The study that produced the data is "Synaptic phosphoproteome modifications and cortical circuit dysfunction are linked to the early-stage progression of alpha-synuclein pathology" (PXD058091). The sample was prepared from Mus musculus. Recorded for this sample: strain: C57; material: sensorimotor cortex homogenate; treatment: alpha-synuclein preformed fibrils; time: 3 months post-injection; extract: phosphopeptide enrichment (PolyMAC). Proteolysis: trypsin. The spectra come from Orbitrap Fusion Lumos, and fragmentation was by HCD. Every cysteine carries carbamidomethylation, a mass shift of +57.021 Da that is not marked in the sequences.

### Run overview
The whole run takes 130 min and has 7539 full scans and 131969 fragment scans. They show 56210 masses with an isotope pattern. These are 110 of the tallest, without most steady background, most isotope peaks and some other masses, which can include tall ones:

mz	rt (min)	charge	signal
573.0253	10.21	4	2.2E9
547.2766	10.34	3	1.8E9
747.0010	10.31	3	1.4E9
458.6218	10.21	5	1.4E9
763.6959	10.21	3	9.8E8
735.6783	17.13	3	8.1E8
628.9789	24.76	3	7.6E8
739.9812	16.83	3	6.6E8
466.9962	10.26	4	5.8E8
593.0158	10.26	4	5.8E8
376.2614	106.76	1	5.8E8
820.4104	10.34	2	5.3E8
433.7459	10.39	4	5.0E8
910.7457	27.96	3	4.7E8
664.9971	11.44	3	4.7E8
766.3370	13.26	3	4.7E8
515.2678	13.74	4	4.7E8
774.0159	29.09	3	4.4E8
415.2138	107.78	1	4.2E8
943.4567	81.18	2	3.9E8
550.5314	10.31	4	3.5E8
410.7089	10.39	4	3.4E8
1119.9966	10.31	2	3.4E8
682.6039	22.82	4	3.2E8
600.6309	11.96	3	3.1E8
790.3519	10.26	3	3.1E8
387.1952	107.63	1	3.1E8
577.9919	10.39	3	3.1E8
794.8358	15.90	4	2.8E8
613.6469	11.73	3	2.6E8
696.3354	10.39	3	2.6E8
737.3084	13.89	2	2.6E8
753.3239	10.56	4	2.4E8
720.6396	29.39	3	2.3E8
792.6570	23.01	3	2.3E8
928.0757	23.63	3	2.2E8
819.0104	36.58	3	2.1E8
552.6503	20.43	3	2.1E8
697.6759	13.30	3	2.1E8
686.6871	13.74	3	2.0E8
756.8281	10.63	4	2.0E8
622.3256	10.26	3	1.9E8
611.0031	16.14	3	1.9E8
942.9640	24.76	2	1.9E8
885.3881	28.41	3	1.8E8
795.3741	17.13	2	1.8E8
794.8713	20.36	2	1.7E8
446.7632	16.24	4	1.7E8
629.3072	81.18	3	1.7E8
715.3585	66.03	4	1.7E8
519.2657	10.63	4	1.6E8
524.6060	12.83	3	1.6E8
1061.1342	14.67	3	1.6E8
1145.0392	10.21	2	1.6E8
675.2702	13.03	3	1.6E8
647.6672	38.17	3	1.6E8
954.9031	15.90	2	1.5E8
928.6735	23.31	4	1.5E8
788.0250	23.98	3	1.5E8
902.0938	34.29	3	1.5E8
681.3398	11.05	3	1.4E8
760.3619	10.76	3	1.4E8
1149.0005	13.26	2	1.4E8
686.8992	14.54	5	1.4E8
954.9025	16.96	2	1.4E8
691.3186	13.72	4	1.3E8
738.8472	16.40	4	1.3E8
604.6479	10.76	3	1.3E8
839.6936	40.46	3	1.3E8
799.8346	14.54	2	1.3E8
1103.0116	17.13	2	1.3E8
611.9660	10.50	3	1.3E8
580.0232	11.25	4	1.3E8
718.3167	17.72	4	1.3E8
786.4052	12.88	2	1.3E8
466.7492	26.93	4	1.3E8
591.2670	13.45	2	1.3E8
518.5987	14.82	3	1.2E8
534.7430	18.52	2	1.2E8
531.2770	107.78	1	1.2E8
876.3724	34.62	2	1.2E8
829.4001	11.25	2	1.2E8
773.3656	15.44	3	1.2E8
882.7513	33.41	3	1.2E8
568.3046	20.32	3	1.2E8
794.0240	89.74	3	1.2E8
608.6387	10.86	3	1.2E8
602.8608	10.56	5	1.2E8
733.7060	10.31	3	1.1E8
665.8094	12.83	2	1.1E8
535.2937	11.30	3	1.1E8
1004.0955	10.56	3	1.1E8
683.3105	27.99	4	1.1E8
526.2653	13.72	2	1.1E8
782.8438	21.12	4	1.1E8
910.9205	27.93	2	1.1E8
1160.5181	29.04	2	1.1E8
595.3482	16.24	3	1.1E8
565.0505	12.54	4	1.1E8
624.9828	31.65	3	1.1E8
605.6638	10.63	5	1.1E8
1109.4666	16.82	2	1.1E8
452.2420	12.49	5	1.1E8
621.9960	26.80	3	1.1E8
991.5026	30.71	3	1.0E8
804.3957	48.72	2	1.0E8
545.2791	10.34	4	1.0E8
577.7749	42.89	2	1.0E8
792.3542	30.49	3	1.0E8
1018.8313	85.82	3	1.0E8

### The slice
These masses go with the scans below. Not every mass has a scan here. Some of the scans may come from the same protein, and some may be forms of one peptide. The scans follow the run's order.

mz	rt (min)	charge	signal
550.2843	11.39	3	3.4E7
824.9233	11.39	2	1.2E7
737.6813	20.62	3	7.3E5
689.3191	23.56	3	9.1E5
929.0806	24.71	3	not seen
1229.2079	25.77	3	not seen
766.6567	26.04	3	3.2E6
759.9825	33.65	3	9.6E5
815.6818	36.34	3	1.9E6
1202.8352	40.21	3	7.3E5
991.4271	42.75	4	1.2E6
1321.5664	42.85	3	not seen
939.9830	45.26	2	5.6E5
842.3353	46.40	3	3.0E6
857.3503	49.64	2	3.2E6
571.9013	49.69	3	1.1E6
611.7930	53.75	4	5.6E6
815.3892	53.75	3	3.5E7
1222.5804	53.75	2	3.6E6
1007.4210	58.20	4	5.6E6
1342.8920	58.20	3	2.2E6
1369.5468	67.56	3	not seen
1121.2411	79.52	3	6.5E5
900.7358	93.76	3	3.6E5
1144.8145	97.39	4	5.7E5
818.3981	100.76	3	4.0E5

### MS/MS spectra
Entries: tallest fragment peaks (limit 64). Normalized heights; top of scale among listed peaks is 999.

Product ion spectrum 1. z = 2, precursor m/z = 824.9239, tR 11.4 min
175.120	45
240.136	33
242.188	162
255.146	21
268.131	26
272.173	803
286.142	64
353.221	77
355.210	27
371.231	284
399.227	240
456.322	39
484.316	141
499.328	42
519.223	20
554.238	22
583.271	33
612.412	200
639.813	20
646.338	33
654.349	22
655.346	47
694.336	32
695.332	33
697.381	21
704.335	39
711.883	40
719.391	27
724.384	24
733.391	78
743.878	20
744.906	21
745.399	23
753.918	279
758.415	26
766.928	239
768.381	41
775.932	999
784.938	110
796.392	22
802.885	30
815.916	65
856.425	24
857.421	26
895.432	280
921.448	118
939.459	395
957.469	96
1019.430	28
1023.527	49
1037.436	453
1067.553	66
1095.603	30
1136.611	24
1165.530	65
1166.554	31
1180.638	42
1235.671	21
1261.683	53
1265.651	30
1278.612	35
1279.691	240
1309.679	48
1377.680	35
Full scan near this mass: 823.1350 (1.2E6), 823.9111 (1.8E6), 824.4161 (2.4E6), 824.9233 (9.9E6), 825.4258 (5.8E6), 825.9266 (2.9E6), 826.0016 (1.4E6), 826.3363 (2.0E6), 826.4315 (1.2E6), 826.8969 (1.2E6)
Assignments: [(775.93, "prec-H3PO4^2"), (272.17, "y2"), (1037.44, "y8"), (939.46, "y8-H3PO4"), (371.23, "b3"), (1279.69, "b11-H3PO4"), (612.41, "b5"), (242.19, "b2"), (484.32, "b4"), (353.22, "b3-H2O"), (1067.55, "y9-H3PO4"), (815.92, "prec-H2O^2"), (1165.53, "y9"), (1309.68, "y11-H3PO4"), (655.35, "y11-H3PO4^2"), (175.12, "y1"), (499.33, "int. KELK"), (1180.64, "y10-H3PO4"), (768.38, "y12^2"), (704.34, "y11^2"), (456.32, "a4"), (1377.68, "b11"), (1278.61, "y10"), (583.27, "y9^2"), (695.33, "y11-H2O^2"), (1095.60, "b9"), (1019.43, "y8-H2O"), (719.39, "y12-H3PO4^2"), (355.21, "y3-H3PO4"), (554.24, "y4"), (255.15, "y2-NH3"), (519.22, "y8^2"), (639.81, "y10^2")]
Matches: {"IKELKPEQETT[Phospho]PR": 0.95}

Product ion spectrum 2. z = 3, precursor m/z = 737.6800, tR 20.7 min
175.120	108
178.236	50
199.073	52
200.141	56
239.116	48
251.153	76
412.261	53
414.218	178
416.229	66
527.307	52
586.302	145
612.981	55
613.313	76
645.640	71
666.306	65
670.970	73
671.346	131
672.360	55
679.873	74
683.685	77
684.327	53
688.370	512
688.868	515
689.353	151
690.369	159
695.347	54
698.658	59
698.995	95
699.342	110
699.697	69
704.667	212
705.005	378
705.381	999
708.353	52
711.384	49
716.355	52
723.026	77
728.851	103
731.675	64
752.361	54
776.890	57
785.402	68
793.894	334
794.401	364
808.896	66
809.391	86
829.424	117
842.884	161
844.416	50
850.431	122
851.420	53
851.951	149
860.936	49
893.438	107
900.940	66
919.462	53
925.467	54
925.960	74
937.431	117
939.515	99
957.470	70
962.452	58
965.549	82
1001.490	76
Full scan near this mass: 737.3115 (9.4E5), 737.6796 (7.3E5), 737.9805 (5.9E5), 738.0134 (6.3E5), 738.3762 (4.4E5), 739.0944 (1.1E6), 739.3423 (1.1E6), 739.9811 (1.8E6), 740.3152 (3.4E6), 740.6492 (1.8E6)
Assignments: [(794.40, "y14-H3PO4^2+i"), (793.89, "y14-H3PO4^2"), (414.22, "b3"), (842.88, "y14^2"), (586.30, "y5"), (850.43, "y15-H3PO4^2"), (829.42, "y7"), (175.12, "y1"), (645.64, "y16^3"), (731.68, "prec-H2O^3"), (527.31, "b4")]
Matches: {"YIHLPEES[Phospho]PVHKDPQGER": 0.90}

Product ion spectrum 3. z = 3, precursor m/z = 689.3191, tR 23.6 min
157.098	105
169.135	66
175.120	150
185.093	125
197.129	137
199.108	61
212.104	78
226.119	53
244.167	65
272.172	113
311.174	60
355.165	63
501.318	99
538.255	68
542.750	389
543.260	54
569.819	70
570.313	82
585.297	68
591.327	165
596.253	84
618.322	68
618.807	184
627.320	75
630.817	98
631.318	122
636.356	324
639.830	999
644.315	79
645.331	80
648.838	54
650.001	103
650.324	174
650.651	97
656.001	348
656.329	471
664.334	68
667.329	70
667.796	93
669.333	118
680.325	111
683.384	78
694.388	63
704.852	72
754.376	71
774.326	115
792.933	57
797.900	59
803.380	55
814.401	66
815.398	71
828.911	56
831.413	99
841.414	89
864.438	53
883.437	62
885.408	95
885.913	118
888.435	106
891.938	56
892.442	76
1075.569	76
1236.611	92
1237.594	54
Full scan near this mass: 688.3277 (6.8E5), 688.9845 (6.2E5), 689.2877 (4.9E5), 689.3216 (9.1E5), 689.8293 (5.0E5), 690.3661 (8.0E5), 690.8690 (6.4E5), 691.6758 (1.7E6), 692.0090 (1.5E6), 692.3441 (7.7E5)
Assignments: [(656.33, "prec-H3PO4^3"), (618.81, "y11-H3PO4^2"), (175.12, "y1"), (185.09, "b2"), (669.33, "y12-H3PO4^2"), (157.10, "a2"), (501.32, "y4"), (667.80, "y11^2"), (1236.61, "y11-H3PO4"), (841.41, "y16-H3PO4^2"), (892.44, "y17-H3PO4^2+i"), (704.85, "y13-H3PO4^2"), (754.38, "y14-H3PO4^2"), (355.17, "b4-H2O"), (797.90, "y15-H3PO4^2"), (891.94, "y17-H3PO4^2"), (803.38, "y14^2"), (864.44, "y7-H3PO4")]
Matches: {"SPTSSVATPSSTIS[Phospho]T[Phospho]PTKR via the M+1 peak": 0.75, "anything else": 0.25}

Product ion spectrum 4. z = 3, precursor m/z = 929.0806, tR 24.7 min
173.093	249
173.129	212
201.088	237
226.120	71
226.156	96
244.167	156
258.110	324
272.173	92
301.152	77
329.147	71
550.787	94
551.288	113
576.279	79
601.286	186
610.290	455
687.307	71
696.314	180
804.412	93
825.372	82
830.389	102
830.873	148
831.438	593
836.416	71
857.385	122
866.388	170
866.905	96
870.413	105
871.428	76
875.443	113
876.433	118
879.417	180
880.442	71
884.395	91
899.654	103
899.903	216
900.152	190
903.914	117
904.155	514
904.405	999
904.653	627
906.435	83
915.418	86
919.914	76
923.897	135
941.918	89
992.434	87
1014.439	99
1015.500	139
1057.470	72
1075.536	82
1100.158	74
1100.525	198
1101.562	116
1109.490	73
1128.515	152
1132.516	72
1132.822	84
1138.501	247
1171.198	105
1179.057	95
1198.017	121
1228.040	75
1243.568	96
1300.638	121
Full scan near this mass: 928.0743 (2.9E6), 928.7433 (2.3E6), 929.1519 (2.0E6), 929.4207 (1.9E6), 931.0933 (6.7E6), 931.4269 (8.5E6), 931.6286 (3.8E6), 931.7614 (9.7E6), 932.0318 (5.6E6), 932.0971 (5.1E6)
Assignments: [(610.29, "y11^2"), (173.13, "a2"), (601.29, "y11-H2O^2"), (696.31, "y13^2"), (866.39, "y17^2"), (830.87, "y16^2"), (923.90, "y18^2"), (857.39, "y17-H2O^2"), (1198.02, "y23-H2O^2"), (992.43, "y19^2"), (576.28, "y6"), (687.31, "y13-H2O^2")]
Matches: {"SLDGVSENHDAGPDGDKREDDAESGGR": 0.90}

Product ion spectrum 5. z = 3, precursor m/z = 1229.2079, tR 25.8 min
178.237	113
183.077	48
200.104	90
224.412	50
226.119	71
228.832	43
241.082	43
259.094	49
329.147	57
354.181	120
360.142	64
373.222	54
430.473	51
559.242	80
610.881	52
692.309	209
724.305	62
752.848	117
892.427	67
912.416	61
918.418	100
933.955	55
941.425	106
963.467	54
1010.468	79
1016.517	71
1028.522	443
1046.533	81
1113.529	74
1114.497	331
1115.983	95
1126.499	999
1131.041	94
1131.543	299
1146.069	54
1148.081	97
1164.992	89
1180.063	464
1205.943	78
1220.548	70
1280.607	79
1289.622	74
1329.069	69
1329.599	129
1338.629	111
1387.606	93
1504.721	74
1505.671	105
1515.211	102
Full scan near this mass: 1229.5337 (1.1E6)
Assignments: [(692.31, "y6"), (1329.60, "y25-H2O^2"), (752.85, "y14^2"), (941.43, "y17^2"), (918.42, "y8"), (200.10, "b2"), (559.24, "b5"), (1280.61, "b12"), (1504.72, "b15-NH3"), (892.43, "y17-H3PO4^2"), (912.42, "b8"), (329.15, "b3"), (183.08, "b2-NH3")]
Matches: {"AQEETPQQPEAAAAVTT[Phospho]PVT[Phospho]PAGHSHPETNSNEK via the M+1 peak": 0.40, "AQEETPQQPEAAAAVT[Phospho]TPVT[Phospho]PAGHSHPETNSNEK via the M+1 peak": 0.10, "AQEETPQQPEAAAAVTT[Phospho]PVTPAGHS[Phospho]HPETNSNEK via the M+1 peak": 0.05, "anything else": 0.45}
The fragments leave the site open.

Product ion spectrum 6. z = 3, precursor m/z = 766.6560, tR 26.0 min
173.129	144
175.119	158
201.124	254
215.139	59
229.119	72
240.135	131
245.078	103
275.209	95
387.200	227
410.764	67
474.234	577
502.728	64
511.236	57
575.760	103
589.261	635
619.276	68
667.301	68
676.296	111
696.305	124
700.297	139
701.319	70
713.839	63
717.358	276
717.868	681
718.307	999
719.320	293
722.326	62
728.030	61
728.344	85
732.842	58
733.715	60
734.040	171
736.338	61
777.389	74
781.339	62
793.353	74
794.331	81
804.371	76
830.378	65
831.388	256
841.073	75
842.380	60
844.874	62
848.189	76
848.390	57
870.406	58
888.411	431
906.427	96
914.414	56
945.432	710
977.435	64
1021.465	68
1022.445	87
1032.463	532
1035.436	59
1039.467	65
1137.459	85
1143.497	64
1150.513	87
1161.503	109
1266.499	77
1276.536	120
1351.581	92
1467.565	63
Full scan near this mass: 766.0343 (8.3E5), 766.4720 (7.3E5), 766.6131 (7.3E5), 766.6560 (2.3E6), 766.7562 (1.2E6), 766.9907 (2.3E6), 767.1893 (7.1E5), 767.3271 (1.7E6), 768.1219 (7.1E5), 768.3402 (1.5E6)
Assignments: [(718.31, "y6"), (945.43, "y9"), (589.26, "y5"), (474.23, "y4"), (1032.46, "y10"), (888.41, "y8"), (831.39, "y7"), (201.12, "a2"), (387.20, "y3"), (175.12, "y1"), (700.30, "y6-H2O"), (1276.54, "y12"), (1161.50, "y11"), (245.08, "int. ED"), (1137.46, "b10"), (1266.50, "b11"), (229.12, "b2"), (1039.47, "b10-H3PO4"), (1143.50, "y11-H2O"), (1467.57, "b14"), (1035.44, "y19^2"), (870.41, "y8-H2O")]
Matches: {"DLKGPS[Phospho]SQEDESGGLEDSPDR": 0.55, "DLKGPSS[Phospho]QEDESGGLEDSPDR": 0.45}
The fragments leave the site open.

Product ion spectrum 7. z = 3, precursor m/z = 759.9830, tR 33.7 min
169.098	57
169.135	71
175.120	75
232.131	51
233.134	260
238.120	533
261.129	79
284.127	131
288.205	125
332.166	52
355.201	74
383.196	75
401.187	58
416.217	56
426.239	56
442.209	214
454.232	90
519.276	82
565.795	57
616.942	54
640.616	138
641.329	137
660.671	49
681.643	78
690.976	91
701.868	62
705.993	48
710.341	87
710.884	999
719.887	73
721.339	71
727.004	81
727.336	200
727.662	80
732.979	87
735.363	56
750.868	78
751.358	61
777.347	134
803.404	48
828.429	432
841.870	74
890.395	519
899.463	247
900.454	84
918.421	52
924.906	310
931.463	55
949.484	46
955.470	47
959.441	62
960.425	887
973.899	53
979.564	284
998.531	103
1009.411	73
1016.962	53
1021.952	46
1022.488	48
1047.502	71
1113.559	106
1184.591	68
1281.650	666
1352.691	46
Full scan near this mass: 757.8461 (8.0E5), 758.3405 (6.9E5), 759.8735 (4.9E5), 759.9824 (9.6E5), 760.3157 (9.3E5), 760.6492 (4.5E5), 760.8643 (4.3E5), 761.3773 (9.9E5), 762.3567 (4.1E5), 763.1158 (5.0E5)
Assignments: [(960.43, "y17-H3PO4^2"), (890.40, "y15^2"), (924.91, "y16-H3PO4^2"), (233.13, "a2"), (777.35, "y13^2"), (284.13, "int. PEG"), (288.21, "y2"), (519.28, "y4"), (261.13, "b2"), (175.12, "y1"), (841.87, "y14^2"), (1009.41, "y17^2"), (401.19, "b4-H3PO4"), (973.90, "y16^2"), (1016.96, "y18-H3PO4^2"), (332.17, "b3")]
Matches: {"M[Oxidation]IAS[Phospho]PEGSETMREEDACLR": 0.99}

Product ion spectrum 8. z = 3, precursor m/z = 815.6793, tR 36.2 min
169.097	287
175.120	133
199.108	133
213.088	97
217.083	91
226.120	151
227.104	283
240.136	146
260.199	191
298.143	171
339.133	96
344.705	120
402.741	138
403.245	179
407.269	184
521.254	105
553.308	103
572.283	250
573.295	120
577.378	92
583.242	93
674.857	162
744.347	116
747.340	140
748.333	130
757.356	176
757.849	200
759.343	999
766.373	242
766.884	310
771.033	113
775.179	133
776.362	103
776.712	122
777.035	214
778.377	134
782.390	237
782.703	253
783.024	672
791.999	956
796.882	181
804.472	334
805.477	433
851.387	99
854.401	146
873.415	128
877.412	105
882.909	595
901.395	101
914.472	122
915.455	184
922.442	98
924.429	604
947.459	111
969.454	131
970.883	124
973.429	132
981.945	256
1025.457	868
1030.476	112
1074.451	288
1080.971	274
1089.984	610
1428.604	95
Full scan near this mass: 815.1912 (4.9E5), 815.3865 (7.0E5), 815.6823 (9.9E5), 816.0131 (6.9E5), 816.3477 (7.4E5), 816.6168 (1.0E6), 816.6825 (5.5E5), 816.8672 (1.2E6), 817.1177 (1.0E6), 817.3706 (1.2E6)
Assignments: [(792.00, "y20^3"), (1025.46, "y18-H3PO4^2"), (783.02, "prec-H3PO4^3"), (1089.98, "y19-H3PO4^2"), (924.43, "y16-H3PO4^2"), (882.91, "y15^2"), (1074.45, "y18^2"), (169.10, "b2"), (981.95, "y17-H3PO4^2"), (260.20, "y2"), (407.27, "y3"), (796.88, "y13^2"), (298.14, "b3"), (674.86, "y11^2"), (854.40, "y14^2"), (973.43, "y16^2"), (970.88, "b18-H3PO4^2"), (553.31, "y9^2"), (583.24, "b6-H3PO4"), (577.38, "y5")]
Matches: {"APESDT[Phospho]GDEDQDQERDAVFLK": 0.99}

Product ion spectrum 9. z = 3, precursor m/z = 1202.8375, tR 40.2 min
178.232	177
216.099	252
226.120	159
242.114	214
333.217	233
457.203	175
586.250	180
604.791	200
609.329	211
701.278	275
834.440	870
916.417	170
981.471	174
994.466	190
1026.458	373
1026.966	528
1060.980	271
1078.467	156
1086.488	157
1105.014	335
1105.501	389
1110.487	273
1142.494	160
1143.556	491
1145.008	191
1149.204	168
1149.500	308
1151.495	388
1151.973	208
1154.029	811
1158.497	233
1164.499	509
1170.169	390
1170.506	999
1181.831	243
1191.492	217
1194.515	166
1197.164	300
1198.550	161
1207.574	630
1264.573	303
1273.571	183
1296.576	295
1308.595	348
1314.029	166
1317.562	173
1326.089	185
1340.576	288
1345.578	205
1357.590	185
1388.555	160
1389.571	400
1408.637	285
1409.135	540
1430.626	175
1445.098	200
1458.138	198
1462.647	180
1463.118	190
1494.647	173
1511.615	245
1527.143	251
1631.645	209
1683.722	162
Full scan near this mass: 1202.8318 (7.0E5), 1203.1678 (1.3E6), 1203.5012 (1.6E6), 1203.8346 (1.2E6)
Assignments: [(1170.51, "prec-H3PO4^3+i"), (834.44, "y7"), (1207.57, "y10"), (1026.97, "y18^2+i"), (1170.17, "prec-H3PO4^3"), (1026.46, "y18^2"), (1308.60, "y11"), (1197.16, "prec-NH3^3"), (1296.58, "y24-H3PO4^2"), (701.28, "b7"), (1060.98, "y19-H3PO4^2"), (1158.50, "y20-H2O^2"), (333.22, "y3"), (242.11, "b3"), (609.33, "y5"), (1345.58, "y24^2"), (1445.10, "y26-NH3^2"), (994.47, "y18-CH4SO^2"), (586.25, "b6"), (457.20, "b5"), (981.47, "y8"), (1683.72, "y15"), (1388.56, "b14")]
Matches: {"GPSSQEDESGGLEDS[Phospho]PDRGACSTPEM[Oxidation]PQFESVK": 0.80, "GPSSQEDESGGLEDSPDRGACST[Phospho]PEM[Oxidation]PQFESVK": 0.05, "anything else": 0.15}
The fragments leave the site open.

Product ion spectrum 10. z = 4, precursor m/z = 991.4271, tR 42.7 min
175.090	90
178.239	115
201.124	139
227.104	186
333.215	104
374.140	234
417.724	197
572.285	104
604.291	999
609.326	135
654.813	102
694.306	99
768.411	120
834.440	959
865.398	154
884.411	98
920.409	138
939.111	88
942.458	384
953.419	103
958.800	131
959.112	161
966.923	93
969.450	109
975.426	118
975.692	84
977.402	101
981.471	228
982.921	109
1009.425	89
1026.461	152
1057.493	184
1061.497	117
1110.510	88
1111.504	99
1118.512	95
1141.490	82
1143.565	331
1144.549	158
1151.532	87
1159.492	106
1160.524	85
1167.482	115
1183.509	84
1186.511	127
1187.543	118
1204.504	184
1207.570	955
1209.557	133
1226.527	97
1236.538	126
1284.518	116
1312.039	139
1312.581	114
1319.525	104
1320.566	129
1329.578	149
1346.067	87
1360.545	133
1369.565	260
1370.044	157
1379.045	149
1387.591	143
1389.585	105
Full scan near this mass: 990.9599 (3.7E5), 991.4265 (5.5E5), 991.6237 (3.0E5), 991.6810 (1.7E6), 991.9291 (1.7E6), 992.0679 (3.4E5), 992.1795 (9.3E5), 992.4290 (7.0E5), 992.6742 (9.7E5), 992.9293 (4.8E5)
Assignments: [(604.29, "y10^2"), (834.44, "y7"), (1207.57, "y10"), (942.46, "b9"), (1143.57, "y10-CH4SO"), (1369.57, "b14-H2O"), (374.14, "int. PEM[Oxidation]"), (981.47, "y8"), (417.72, "y7^2"), (227.10, "int. PE"), (1057.49, "b10"), (1204.50, "b23^2"), (1370.04, "b26-NH3^2"), (1026.46, "y18^2"), (1329.58, "b26-H3PO4^2"), (1387.59, "b14"), (201.12, "a2"), (920.41, "y16^2"), (609.33, "y5"), (1186.51, "b11"), (975.43, "prec-CH4SO^4"), (1284.52, "b24^2"), (1167.48, "y20^2"), (1312.58, "b13-H2O"), (1319.53, "b25-NH3^2"), (333.22, "y3"), (572.29, "y10-CH4SO^2"), (654.81, "y11^2"), (1111.50, "y9+i"), (694.31, "b14^2"), (966.92, "prec-H3PO4^4"), (1110.51, "y9")]
Matches: {"DLKGPSSQEDESGGLEDS[Phospho]PDRGACSTPEM[Oxidation]PQFESVK": 0.90}

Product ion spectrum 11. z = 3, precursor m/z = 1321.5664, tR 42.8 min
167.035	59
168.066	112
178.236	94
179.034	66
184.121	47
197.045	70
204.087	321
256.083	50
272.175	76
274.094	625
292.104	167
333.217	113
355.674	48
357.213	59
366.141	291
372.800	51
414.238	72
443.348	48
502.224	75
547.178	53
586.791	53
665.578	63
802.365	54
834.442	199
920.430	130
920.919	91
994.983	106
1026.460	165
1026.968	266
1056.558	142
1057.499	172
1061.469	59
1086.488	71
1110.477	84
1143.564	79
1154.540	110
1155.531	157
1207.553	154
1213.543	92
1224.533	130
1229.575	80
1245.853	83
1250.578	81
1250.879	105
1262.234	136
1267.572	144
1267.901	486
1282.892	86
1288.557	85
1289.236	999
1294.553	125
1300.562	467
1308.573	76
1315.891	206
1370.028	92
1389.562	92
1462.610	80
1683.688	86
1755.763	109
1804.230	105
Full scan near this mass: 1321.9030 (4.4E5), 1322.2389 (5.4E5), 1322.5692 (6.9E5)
The same neutral mass as scan 10, in a different charge state and at about the same time. The peaks in common include scan 10's b10, y3, y7, y10 and y18^2.
Assignments: [(1026.97, "y18^2+i"), (1315.89, "prec-NH3^3"), (834.44, "y7"), (1057.50, "b10"), (1026.46, "y18^2"), (1155.53, "b23-H3PO4^2"), (1207.55, "y10"), (920.43, "y16^2"), (333.22, "y3"), (1370.03, "b26-NH3^2"), (1288.56, "y22^2"), (414.24, "b4"), (357.21, "b3")]
Matches: {"DLKGPSSQEDESGGLEDS[Phospho]PDRGACSTPEM[Oxidation]PQFESVK": 0.70, "DLKGPSSQEDES[Phospho]GGLEDSPDRGACSTPEM[Oxidation]PQFESVK": 0.15, "anything else": 0.15}
The fragments leave the site open.

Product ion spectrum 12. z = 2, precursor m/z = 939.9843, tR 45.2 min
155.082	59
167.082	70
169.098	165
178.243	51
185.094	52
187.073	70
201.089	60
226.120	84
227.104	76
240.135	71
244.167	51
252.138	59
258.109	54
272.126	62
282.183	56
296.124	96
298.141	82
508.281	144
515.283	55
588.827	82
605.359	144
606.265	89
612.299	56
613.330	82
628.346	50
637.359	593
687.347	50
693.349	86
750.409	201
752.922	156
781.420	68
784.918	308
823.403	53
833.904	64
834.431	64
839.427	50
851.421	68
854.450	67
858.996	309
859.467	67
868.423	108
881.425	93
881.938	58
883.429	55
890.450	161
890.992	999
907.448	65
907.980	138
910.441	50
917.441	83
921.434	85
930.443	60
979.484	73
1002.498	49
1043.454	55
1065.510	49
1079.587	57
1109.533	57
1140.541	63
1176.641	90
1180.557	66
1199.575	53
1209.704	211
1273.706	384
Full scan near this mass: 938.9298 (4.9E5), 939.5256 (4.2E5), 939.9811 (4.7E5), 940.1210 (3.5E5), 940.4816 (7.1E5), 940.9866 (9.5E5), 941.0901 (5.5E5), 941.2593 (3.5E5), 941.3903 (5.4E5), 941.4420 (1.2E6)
Assignments: [(890.99, "prec-H3PO4^2"), (637.36, "y12^2"), (1273.71, "y12"), (784.92, "y15-H3PO4^2"), (1209.70, "y12-CH4SO"), (750.41, "y14^2"), (508.28, "b5-H3PO4"), (605.36, "y12-CH4SO^2"), (907.98, "prec-CH4SO^2"), (1176.64, "y11"), (606.27, "b5"), (693.35, "y13-NH3^2"), (588.83, "y11^2"), (227.10, "int. PE"), (854.45, "y8"), (834.43, "y16-H3PO4^2"), (833.90, "y15^2"), (1079.59, "y10"), (282.18, "b3-H3PO4"), (883.43, "y16^2"), (823.40, "b15^2"), (628.35, "y12-H2O^2"), (1065.51, "b10-NH3")]
Matches: {"LVS[Phospho]PEPPPKGFLVM[Oxidation]GSK": 0.99}

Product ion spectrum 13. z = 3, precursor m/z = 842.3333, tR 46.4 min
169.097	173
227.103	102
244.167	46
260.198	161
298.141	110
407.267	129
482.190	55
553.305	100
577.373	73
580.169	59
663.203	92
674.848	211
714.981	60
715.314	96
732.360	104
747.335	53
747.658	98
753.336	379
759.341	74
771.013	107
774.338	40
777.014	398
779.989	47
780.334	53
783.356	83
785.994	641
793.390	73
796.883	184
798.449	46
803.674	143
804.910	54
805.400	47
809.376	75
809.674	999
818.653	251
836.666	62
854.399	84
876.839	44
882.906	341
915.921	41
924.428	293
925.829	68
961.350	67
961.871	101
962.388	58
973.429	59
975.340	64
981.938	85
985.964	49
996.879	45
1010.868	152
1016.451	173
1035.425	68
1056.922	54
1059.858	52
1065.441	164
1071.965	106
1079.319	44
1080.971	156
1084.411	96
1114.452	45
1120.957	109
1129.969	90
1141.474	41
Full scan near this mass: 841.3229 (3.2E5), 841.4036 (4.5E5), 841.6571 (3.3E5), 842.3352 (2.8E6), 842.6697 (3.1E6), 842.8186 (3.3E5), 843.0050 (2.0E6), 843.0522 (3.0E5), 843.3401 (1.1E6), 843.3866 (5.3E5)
Against scan 8, the neutral mass is about 79.96 Da heavier. Shared peaks include scan 8's y2, y3, y5, y9^2, y11^2, y13^2, y14^2 and y15^2. Shifted by that mass, divided by the ion's charge: scan 8's y20^3 to 818.65.
Assignments: [(809.67, "prec-H3PO4^3"), (882.91, "y15^2"), (924.43, "y16-H3PO4^2"), (818.65, "y20^3"), (674.85, "y11^2"), (796.88, "y13^2"), (169.10, "b2"), (1065.44, "y18-H3PO4^2"), (260.20, "y2"), (1010.87, "b18-H3PO4^2"), (407.27, "y3"), (298.14, "b3"), (732.36, "y12^2"), (227.10, "int. PE"), (553.31, "y9^2"), (1084.41, "b19-H3PO4^2"), (663.20, "b6-H3PO4"), (1129.97, "y19-H3PO4^2"), (981.94, "y17-H3PO4^2"), (854.40, "y14^2"), (577.37, "y5"), (925.83, "b16-H3PO4^2"), (961.35, "b17-H3PO4^2"), (580.17, "b5"), (482.19, "b5-H3PO4"), (1059.86, "b18^2"), (1079.32, "b10-H3PO4")]
Matches: {"APES[Phospho]DT[Phospho]GDEDQDQERDAVFLK": 0.99}

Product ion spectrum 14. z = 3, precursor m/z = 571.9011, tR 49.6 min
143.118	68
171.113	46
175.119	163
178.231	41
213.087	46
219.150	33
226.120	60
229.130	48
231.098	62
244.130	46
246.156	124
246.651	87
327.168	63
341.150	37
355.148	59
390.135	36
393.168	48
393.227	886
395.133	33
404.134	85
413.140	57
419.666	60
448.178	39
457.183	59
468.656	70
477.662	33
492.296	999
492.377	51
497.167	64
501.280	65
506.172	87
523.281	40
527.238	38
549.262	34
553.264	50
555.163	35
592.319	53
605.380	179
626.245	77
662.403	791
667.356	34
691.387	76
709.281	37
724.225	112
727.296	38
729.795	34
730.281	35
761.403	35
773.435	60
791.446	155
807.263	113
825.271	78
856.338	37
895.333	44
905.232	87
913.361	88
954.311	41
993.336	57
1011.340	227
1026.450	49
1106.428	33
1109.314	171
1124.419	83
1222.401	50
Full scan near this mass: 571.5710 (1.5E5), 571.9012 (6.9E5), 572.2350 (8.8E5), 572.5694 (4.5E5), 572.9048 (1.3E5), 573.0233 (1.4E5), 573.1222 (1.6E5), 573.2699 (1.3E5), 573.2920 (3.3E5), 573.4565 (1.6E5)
Assignments: [(492.30, "y4"), (393.23, "y3"), (662.40, "y6"), (1011.34, "b9-H3PO4"), (605.38, "y5"), (1109.31, "b9"), (175.12, "y1"), (791.45, "y7"), (246.16, "y2"), (724.23, "b6-H3PO4"), (905.23, "b7-H2O"), (506.17, "b9-H3PO4^2"), (246.65, "y4^2"), (1124.42, "b10-H3PO4"), (825.27, "b7-H3PO4"), (143.12, "int. GL-CO"), (231.10, "int. ET"), (226.12, "b2-H2O"), (773.44, "y7-H2O"), (413.14, "b7-H3PO4^2"), (1222.40, "b10"), (229.13, "y2-NH3"), (244.13, "b2"), (213.09, "int. ET-H2O"), (171.11, "int. GL"), (954.31, "b8-H3PO4"), (555.16, "b9^2"), (477.66, "b8-H3PO4^2")]
Matches: {"DKS[Phospho]DS[Phospho]ETEGLVFAR": 0.98}

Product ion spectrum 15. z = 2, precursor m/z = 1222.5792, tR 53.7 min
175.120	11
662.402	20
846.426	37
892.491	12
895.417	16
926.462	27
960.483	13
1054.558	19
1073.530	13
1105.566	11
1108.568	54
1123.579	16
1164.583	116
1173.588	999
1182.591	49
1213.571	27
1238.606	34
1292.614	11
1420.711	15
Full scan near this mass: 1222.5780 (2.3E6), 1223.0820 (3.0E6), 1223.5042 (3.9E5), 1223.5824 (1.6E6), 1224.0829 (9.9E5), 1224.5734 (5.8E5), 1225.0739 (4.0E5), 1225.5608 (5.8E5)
Assignments: [(1173.59, "prec-H3PO4^2"), (1108.57, "y10"), (846.43, "y15-H3PO4^2"), (1238.61, "b11-H3PO4"), (1213.57, "prec-H2O^2"), (926.46, "b8"), (662.40, "y6"), (1054.56, "b9"), (895.42, "y15^2"), (1123.58, "b10-H3PO4"), (1420.71, "y13-H3PO4"), (960.48, "y17-H3PO4^2"), (1073.53, "y19-H3PO4^2"), (892.49, "y8"), (1292.61, "y12-H3PO4"), (175.12, "y1")]
Matches: {"SLPELDRDKS[Phospho]DSETEGLVFAR": 0.99}

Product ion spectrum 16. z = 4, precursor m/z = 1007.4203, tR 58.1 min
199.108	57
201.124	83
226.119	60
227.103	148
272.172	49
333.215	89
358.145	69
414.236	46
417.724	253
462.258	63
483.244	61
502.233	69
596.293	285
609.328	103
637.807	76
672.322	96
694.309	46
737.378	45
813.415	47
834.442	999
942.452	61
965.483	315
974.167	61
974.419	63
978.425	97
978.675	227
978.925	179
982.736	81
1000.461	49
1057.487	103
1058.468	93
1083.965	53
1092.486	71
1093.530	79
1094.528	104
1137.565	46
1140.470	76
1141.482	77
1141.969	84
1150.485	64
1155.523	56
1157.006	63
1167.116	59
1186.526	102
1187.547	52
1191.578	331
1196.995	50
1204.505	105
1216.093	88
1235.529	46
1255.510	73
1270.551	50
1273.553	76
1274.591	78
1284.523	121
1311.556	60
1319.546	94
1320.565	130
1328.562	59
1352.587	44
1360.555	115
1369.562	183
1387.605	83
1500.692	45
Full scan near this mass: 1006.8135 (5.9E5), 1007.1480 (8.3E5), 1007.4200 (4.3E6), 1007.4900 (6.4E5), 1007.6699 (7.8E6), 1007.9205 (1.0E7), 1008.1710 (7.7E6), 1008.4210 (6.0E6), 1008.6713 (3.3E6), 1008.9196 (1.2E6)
Compared with scan 10, the neutral mass is about 63.97 Da heavier. The peaks in common include scan 10's b14, b14^2, b23^2, b24^2, y3, y5, y7 and y7^2.
Assignments: [(834.44, "y7"), (1191.58, "y10"), (965.48, "y8"), (596.29, "y10^2"), (417.72, "y7^2"), (1369.56, "b26-H3PO4^2"), (227.10, "int. PE"), (1284.52, "b24^2"), (1204.51, "b23^2"), (1094.53, "y9"), (1057.49, "b10"), (609.33, "y5"), (1186.53, "b11"), (333.22, "y3"), (201.12, "a2"), (1387.61, "b14"), (1140.47, "b21^2"), (637.81, "y11-H3PO4^2"), (1273.55, "b12"), (358.15, "int. PEM"), (502.23, "int. PQFE"), (1150.49, "y20-H3PO4^2"), (462.26, "y4"), (942.45, "b9"), (483.24, "y8^2"), (226.12, "int. PQ"), (1328.56, "y24-H3PO4^2"), (199.11, "b4-NH3^2"), (1155.52, "b23-H3PO4^2"), (813.42, "b8"), (414.24, "b4"), (1235.53, "b24-H3PO4^2"), (694.31, "b14^2"), (1500.69, "b15")]
Matches: {"DLKGPSSQEDESGGLEDS[Phospho]PDRGACST[Phospho]PEMPQFESVK": 0.90, "DLKGPSSQEDESGGLEDS[Phospho]PDRGACS[Phospho]TPEMPQFESVK": 0.10}
The fragments leave the site open.

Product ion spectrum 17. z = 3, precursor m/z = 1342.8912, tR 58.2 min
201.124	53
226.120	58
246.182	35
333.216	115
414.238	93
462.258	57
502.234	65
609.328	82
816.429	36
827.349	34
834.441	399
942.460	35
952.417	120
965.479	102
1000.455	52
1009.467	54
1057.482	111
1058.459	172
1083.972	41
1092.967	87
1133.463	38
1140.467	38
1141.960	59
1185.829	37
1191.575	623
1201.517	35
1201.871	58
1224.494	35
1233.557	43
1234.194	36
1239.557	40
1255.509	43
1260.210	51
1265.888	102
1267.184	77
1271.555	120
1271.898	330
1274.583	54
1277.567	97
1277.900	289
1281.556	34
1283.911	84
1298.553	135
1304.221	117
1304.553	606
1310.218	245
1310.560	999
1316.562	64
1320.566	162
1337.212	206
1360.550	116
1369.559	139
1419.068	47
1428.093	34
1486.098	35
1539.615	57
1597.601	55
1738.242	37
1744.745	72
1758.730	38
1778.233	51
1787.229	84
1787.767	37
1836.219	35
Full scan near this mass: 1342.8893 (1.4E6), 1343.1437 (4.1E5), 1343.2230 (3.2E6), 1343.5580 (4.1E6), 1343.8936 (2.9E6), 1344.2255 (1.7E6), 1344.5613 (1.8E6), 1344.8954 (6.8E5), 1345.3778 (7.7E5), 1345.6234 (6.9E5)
Same neutral mass as scan 16, at another charge and at about the same time. Recurring here: that scan's b10, b21^2, y3, y4, y5, y7, y8 and y10.
Assignments: [(1310.56, "prec-H3PO4^3+i"), (1191.58, "y10"), (1304.55, "y35^3"), (834.44, "y7"), (1310.22, "prec-H3PO4^3"), (1337.21, "prec-NH3^3"), (1058.46, "y18^2"), (1369.56, "b26-H3PO4^2"), (1271.56, "y22-H3PO4^2"), (952.42, "y16^2"), (333.22, "y3"), (1057.48, "b10"), (965.48, "y8"), (414.24, "b4"), (1092.97, "y19-H3PO4^2"), (609.33, "y5"), (1744.75, "b17"), (502.23, "int. PQFE"), (1141.96, "y19^2"), (226.12, "int. PQ"), (462.26, "y4"), (1009.47, "y18-H3PO4^2"), (201.12, "a2"), (1140.47, "b21^2"), (816.43, "y7-H2O"), (942.46, "b9"), (246.18, "y2")]
Matches: {"DLKGPSSQEDESGGLEDS[Phospho]PDRGACST[Phospho]PEMPQFESVK": 0.65, "DLKGPSSQEDESGGLEDS[Phospho]PDRGACS[Phospho]TPEMPQFESVK": 0.20}
The fragments leave the site open.

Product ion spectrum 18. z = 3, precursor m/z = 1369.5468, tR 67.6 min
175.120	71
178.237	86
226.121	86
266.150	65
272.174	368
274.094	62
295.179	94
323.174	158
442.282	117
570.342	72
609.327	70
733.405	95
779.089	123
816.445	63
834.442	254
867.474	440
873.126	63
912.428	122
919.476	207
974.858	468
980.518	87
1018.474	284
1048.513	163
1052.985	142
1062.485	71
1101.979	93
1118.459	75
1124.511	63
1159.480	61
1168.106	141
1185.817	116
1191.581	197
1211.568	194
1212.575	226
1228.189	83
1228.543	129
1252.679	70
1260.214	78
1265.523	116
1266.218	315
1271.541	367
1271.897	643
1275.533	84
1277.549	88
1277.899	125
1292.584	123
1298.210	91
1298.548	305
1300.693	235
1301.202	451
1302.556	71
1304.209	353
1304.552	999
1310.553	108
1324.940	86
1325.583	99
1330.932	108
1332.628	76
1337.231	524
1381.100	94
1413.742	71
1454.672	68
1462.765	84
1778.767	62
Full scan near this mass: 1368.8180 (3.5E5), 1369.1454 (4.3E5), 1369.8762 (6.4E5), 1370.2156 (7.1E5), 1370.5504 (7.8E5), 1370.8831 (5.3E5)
Assignments: [(1271.54, "y22-H2O^2"), (1018.47, "y18^2"), (834.44, "y7"), (1191.58, "y10"), (1052.99, "y19-H3PO4^2"), (912.43, "y16^2"), (1381.10, "y25^2"), (1101.98, "y19^2"), (609.33, "y5"), (816.45, "y7-H2O"), (1159.48, "y20^2")]
Matches: {"DLKGPS[Phospho]S[Phospho]QEDESGGLEDS[Phospho]PDRGACSTPEMPQFESVK": 0.25, "DLKGPS[Phospho]SQEDES[Phospho]GGLEDS[Phospho]PDRGACSTPEMPQFESVK": 0.15, "DLKGPSS[Phospho]QEDES[Phospho]GGLEDS[Phospho]PDRGACSTPEMPQFESVK": 0.10, "anything else": 0.50}
The fragments leave the site open.

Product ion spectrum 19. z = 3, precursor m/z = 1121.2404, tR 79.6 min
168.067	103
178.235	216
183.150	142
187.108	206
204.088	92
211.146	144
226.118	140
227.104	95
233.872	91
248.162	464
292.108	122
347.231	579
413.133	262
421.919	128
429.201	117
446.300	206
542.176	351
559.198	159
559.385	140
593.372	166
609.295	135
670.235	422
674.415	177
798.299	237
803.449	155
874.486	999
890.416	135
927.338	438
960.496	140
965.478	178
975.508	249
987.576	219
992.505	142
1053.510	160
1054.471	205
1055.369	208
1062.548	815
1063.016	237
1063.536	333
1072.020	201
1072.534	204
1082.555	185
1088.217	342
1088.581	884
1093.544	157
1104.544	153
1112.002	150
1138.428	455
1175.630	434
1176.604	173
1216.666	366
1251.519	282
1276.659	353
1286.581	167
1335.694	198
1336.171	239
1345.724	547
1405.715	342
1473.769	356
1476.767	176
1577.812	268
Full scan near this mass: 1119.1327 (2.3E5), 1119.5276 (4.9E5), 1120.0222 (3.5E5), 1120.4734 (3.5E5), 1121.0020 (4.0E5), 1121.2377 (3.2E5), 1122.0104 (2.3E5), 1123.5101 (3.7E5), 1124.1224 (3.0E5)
Assignments: [(1062.55, "y10"), (347.23, "y3"), (248.16, "y2"), (1175.63, "y11"), (1276.66, "y12"), (1405.72, "y13"), (1577.81, "y15"), (975.51, "y9"), (1072.53, "b10-H2O"), (1335.69, "y26^2"), (1476.77, "y14"), (1176.60, "y23-H2O^2"), (593.37, "b6-H3PO4"), (1093.54, "b21^2")]
Matches: {"SLS[Phospho]PIIGKDVLTSTYGATAETLSTSTTTHVTK via the M+1 peak": 0.50, "S[Phospho]LSPIIGKDVLTSTYGATAETLSTSTTTHVTK via the M+1 peak": 0.35, "anything else": 0.15}
The fragments leave the site open.

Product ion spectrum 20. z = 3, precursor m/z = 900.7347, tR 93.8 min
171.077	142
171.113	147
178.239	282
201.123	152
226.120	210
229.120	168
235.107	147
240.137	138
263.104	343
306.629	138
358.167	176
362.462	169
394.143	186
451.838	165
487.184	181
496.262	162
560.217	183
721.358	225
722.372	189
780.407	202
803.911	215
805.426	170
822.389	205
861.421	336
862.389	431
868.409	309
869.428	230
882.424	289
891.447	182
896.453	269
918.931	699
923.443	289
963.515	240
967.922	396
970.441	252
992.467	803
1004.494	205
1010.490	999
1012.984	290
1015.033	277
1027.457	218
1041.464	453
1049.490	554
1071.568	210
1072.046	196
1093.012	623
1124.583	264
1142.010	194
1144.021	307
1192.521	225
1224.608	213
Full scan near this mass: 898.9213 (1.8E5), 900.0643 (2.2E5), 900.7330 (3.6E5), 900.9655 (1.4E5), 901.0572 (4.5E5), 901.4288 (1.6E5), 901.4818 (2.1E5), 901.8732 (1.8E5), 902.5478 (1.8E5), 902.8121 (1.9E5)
Assignments: [(1010.49, "y9"), (992.47, "y9-H2O"), (263.10, "b2"), (1144.02, "y20-H2O^2"), (923.44, "y8"), (721.36, "y6"), (1224.61, "y11"), (822.39, "y7"), (394.14, "b3"), (235.11, "a2")]
Matches: {"DFMTT[Phospho]PPCITTETISTTMENSLK via the M+2 peak": 0.60, "DFMTTPPCIT[Phospho]TETISTTMENSLK via the M+2 peak": 0.10, "DFMT[Phospho]TPPCITTETISTTMENSLK via the M+2 peak": 0.10, "DFMTTPPCITT[Phospho]ETISTTMENSLK via the M+2 peak": 0.05, "anything else": 0.15}
The fragments leave the site open.

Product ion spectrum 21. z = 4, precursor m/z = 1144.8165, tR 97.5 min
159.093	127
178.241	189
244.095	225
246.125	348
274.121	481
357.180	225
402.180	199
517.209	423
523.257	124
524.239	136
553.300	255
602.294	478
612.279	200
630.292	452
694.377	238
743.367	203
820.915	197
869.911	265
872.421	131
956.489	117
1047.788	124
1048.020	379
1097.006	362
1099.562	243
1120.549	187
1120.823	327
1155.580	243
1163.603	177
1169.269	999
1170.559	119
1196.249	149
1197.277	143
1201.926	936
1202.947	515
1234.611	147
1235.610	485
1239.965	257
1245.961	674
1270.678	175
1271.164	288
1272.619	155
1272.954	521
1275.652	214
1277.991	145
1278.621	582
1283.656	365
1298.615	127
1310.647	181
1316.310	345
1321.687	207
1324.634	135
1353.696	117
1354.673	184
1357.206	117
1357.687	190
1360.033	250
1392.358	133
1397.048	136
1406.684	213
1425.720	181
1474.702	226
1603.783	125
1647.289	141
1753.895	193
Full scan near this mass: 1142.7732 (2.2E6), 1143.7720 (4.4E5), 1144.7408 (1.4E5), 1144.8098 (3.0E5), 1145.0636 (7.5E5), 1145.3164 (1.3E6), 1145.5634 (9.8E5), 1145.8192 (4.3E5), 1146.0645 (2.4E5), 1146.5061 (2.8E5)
Assignments: [(1201.93, "y32^3"), (1278.62, "y34^3"), (1235.61, "y33^3"), (274.12, "b2"), (602.29, "y10^2"), (630.29, "b5"), (517.21, "b4"), (1048.02, "y19-H3PO4^2"), (1097.01, "y19^2"), (246.13, "a2"), (1316.31, "y35^3"), (869.91, "y15^2"), (553.30, "y10-H3PO4^2"), (694.38, "y5"), (1474.70, "y25^2"), (244.10, "int. QD"), (357.18, "int. QDL"), (1275.65, "y23-H3PO4^2"), (743.37, "b6"), (612.28, "b5-H2O"), (402.18, "b3"), (820.92, "y15-H3PO4^2"), (1354.67, "b12-NH3"), (1425.72, "y25-H3PO4^2"), (1324.63, "y23^2"), (1392.36, "y37^3"), (872.42, "b7"), (159.09, "immonium W"), (523.26, "y8^2"), (1353.70, "b24-NH3^2"), (1357.21, "y24-H3PO4^2")]
Matches: {"SWQDLIETPLTSSGLHYLQTLPLEDSVFSDSAAIS[Phospho]PEHRR": 0.80, "SWQDLIETPLTSSGLHYLQTLPLEDSVFSDS[Phospho]AAISPEHRR": 0.05}
The fragments leave the site open.

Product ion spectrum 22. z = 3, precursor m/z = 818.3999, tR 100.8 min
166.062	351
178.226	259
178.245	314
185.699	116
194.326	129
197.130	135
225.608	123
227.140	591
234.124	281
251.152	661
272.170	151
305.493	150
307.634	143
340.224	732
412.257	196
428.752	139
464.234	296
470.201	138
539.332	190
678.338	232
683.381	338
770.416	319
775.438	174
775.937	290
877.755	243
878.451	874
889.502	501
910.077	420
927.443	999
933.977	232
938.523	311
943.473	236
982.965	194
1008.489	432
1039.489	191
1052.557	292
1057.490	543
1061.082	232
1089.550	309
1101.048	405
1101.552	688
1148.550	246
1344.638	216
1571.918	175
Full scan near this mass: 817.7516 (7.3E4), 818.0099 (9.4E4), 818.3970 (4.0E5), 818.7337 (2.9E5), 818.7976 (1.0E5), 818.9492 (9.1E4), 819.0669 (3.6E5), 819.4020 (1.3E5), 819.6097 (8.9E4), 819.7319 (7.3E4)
Assignments: [(927.44, "y15^2"), (878.45, "y15-H3PO4^2"), (340.22, "b3"), (227.14, "b2"), (1057.49, "y17^2"), (1008.49, "y17-H3PO4^2"), (1089.55, "y9"), (464.23, "y3"), (678.34, "y5"), (1344.64, "y11-H3PO4"), (412.26, "int. PVSK"), (982.97, "y16-H2O^2")]
Matches: {"[Acetyl]-ALIMEPVSKWS[Phospho]PSQVVDWMK": 0.80, "anything else": 0.20}

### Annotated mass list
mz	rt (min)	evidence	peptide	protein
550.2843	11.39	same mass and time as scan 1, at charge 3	IKELKPEQETT[Phospho]PR	Epb41l1
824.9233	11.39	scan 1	IKELKPEQETT[Phospho]PR	Epb41l1
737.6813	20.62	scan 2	YIHLPEES[Phospho]PVHKDPQGER	Epb41l1
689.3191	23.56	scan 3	SPTSSVATPSSTIS[Phospho]T[Phospho]PTKR via the M+1 peak (uncertain)	Cnksr2, if the peptide is right
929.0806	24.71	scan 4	SLDGVSENHDAGPDGDKREDDAESGGR	a variant or close relative of Epb41l1
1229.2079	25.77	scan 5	AQEETPQQPEAAAAVTT[Phospho]PVT[Phospho]PAGHSHPETNSNEK via the M+1 peak (only a guess)	Epb41l1, if the peptide is right
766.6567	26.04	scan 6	DLKGPS[Phospho]SQEDESGGLEDSPDR (site uncertain)	Epb41l1
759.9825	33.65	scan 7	M[Oxidation]IAS[Phospho]PEGSETMREEDACLR	Epb41l1
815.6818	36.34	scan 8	APESDT[Phospho]GDEDQDQERDAVFLK	Epb41l1
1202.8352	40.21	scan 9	GPSSQEDESGGLEDS[Phospho]PDRGACSTPEM[Oxidation]PQFESVK (site uncertain)	Epb41l1
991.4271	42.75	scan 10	DLKGPSSQEDESGGLEDS[Phospho]PDRGACSTPEM[Oxidation]PQFESVK	Epb41l1
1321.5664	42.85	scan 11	DLKGPSSQEDESGGLEDS[Phospho]PDRGACSTPEM[Oxidation]PQFESVK (site uncertain)	Epb41l1
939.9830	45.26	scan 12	LVS[Phospho]PEPPPKGFLVM[Oxidation]GSK	Epb41l1
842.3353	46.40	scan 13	APES[Phospho]DT[Phospho]GDEDQDQERDAVFLK	Epb41l1
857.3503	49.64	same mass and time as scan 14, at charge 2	DKS[Phospho]DS[Phospho]ETEGLVFAR	Epb41l1
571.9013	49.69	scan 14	DKS[Phospho]DS[Phospho]ETEGLVFAR	Epb41l1
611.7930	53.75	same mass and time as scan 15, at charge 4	SLPELDRDKS[Phospho]DSETEGLVFAR	Epb41l1
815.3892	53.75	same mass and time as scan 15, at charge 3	SLPELDRDKS[Phospho]DSETEGLVFAR	Epb41l1
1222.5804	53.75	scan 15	SLPELDRDKS[Phospho]DSETEGLVFAR	Epb41l1
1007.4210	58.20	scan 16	DLKGPSSQEDESGGLEDS[Phospho]PDRGACST[Phospho]PEMPQFESVK (site uncertain)	Epb41l1
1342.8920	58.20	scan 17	DLKGPSSQEDESGGLEDS[Phospho]PDRGACST[Phospho]PEMPQFESVK (site uncertain)	Epb41l1
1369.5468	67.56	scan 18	DLKGPS[Phospho]S[Phospho]QEDESGGLEDS[Phospho]PDRGACSTPEMPQFESVK (only a guess)	Epb41l1, if the peptide is right
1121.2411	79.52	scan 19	SLS[Phospho]PIIGKDVLTSTYGATAETLSTSTTTHVTK via the M+1 peak (site uncertain)	Epb41l1
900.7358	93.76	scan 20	DFMTT[Phospho]PPCITTETISTTMENSLK via the M+2 peak (site uncertain)	Epb41l1
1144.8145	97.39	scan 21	SWQDLIETPLTSSGLHYLQTLPLEDSVFSDSAAIS[Phospho]PEHRR (site uncertain)	Cnksr2
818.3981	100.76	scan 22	[Acetyl]-ALIMEPVSKWS[Phospho]PSQVVDWMK (uncertain)	Cnksr2, if the peptide is right

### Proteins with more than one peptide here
- Scans 1, 2, 4, 6, 7, 8, 9, 10, 11, 12, 13, 14, 15, 16, 17, 19 and 20: 13 peptides of Erythrocyte membrane protein band 4.1 like 1 (Epb41l1, E9PV14) or of its close relatives. Scans 5 and 18 may belong here too.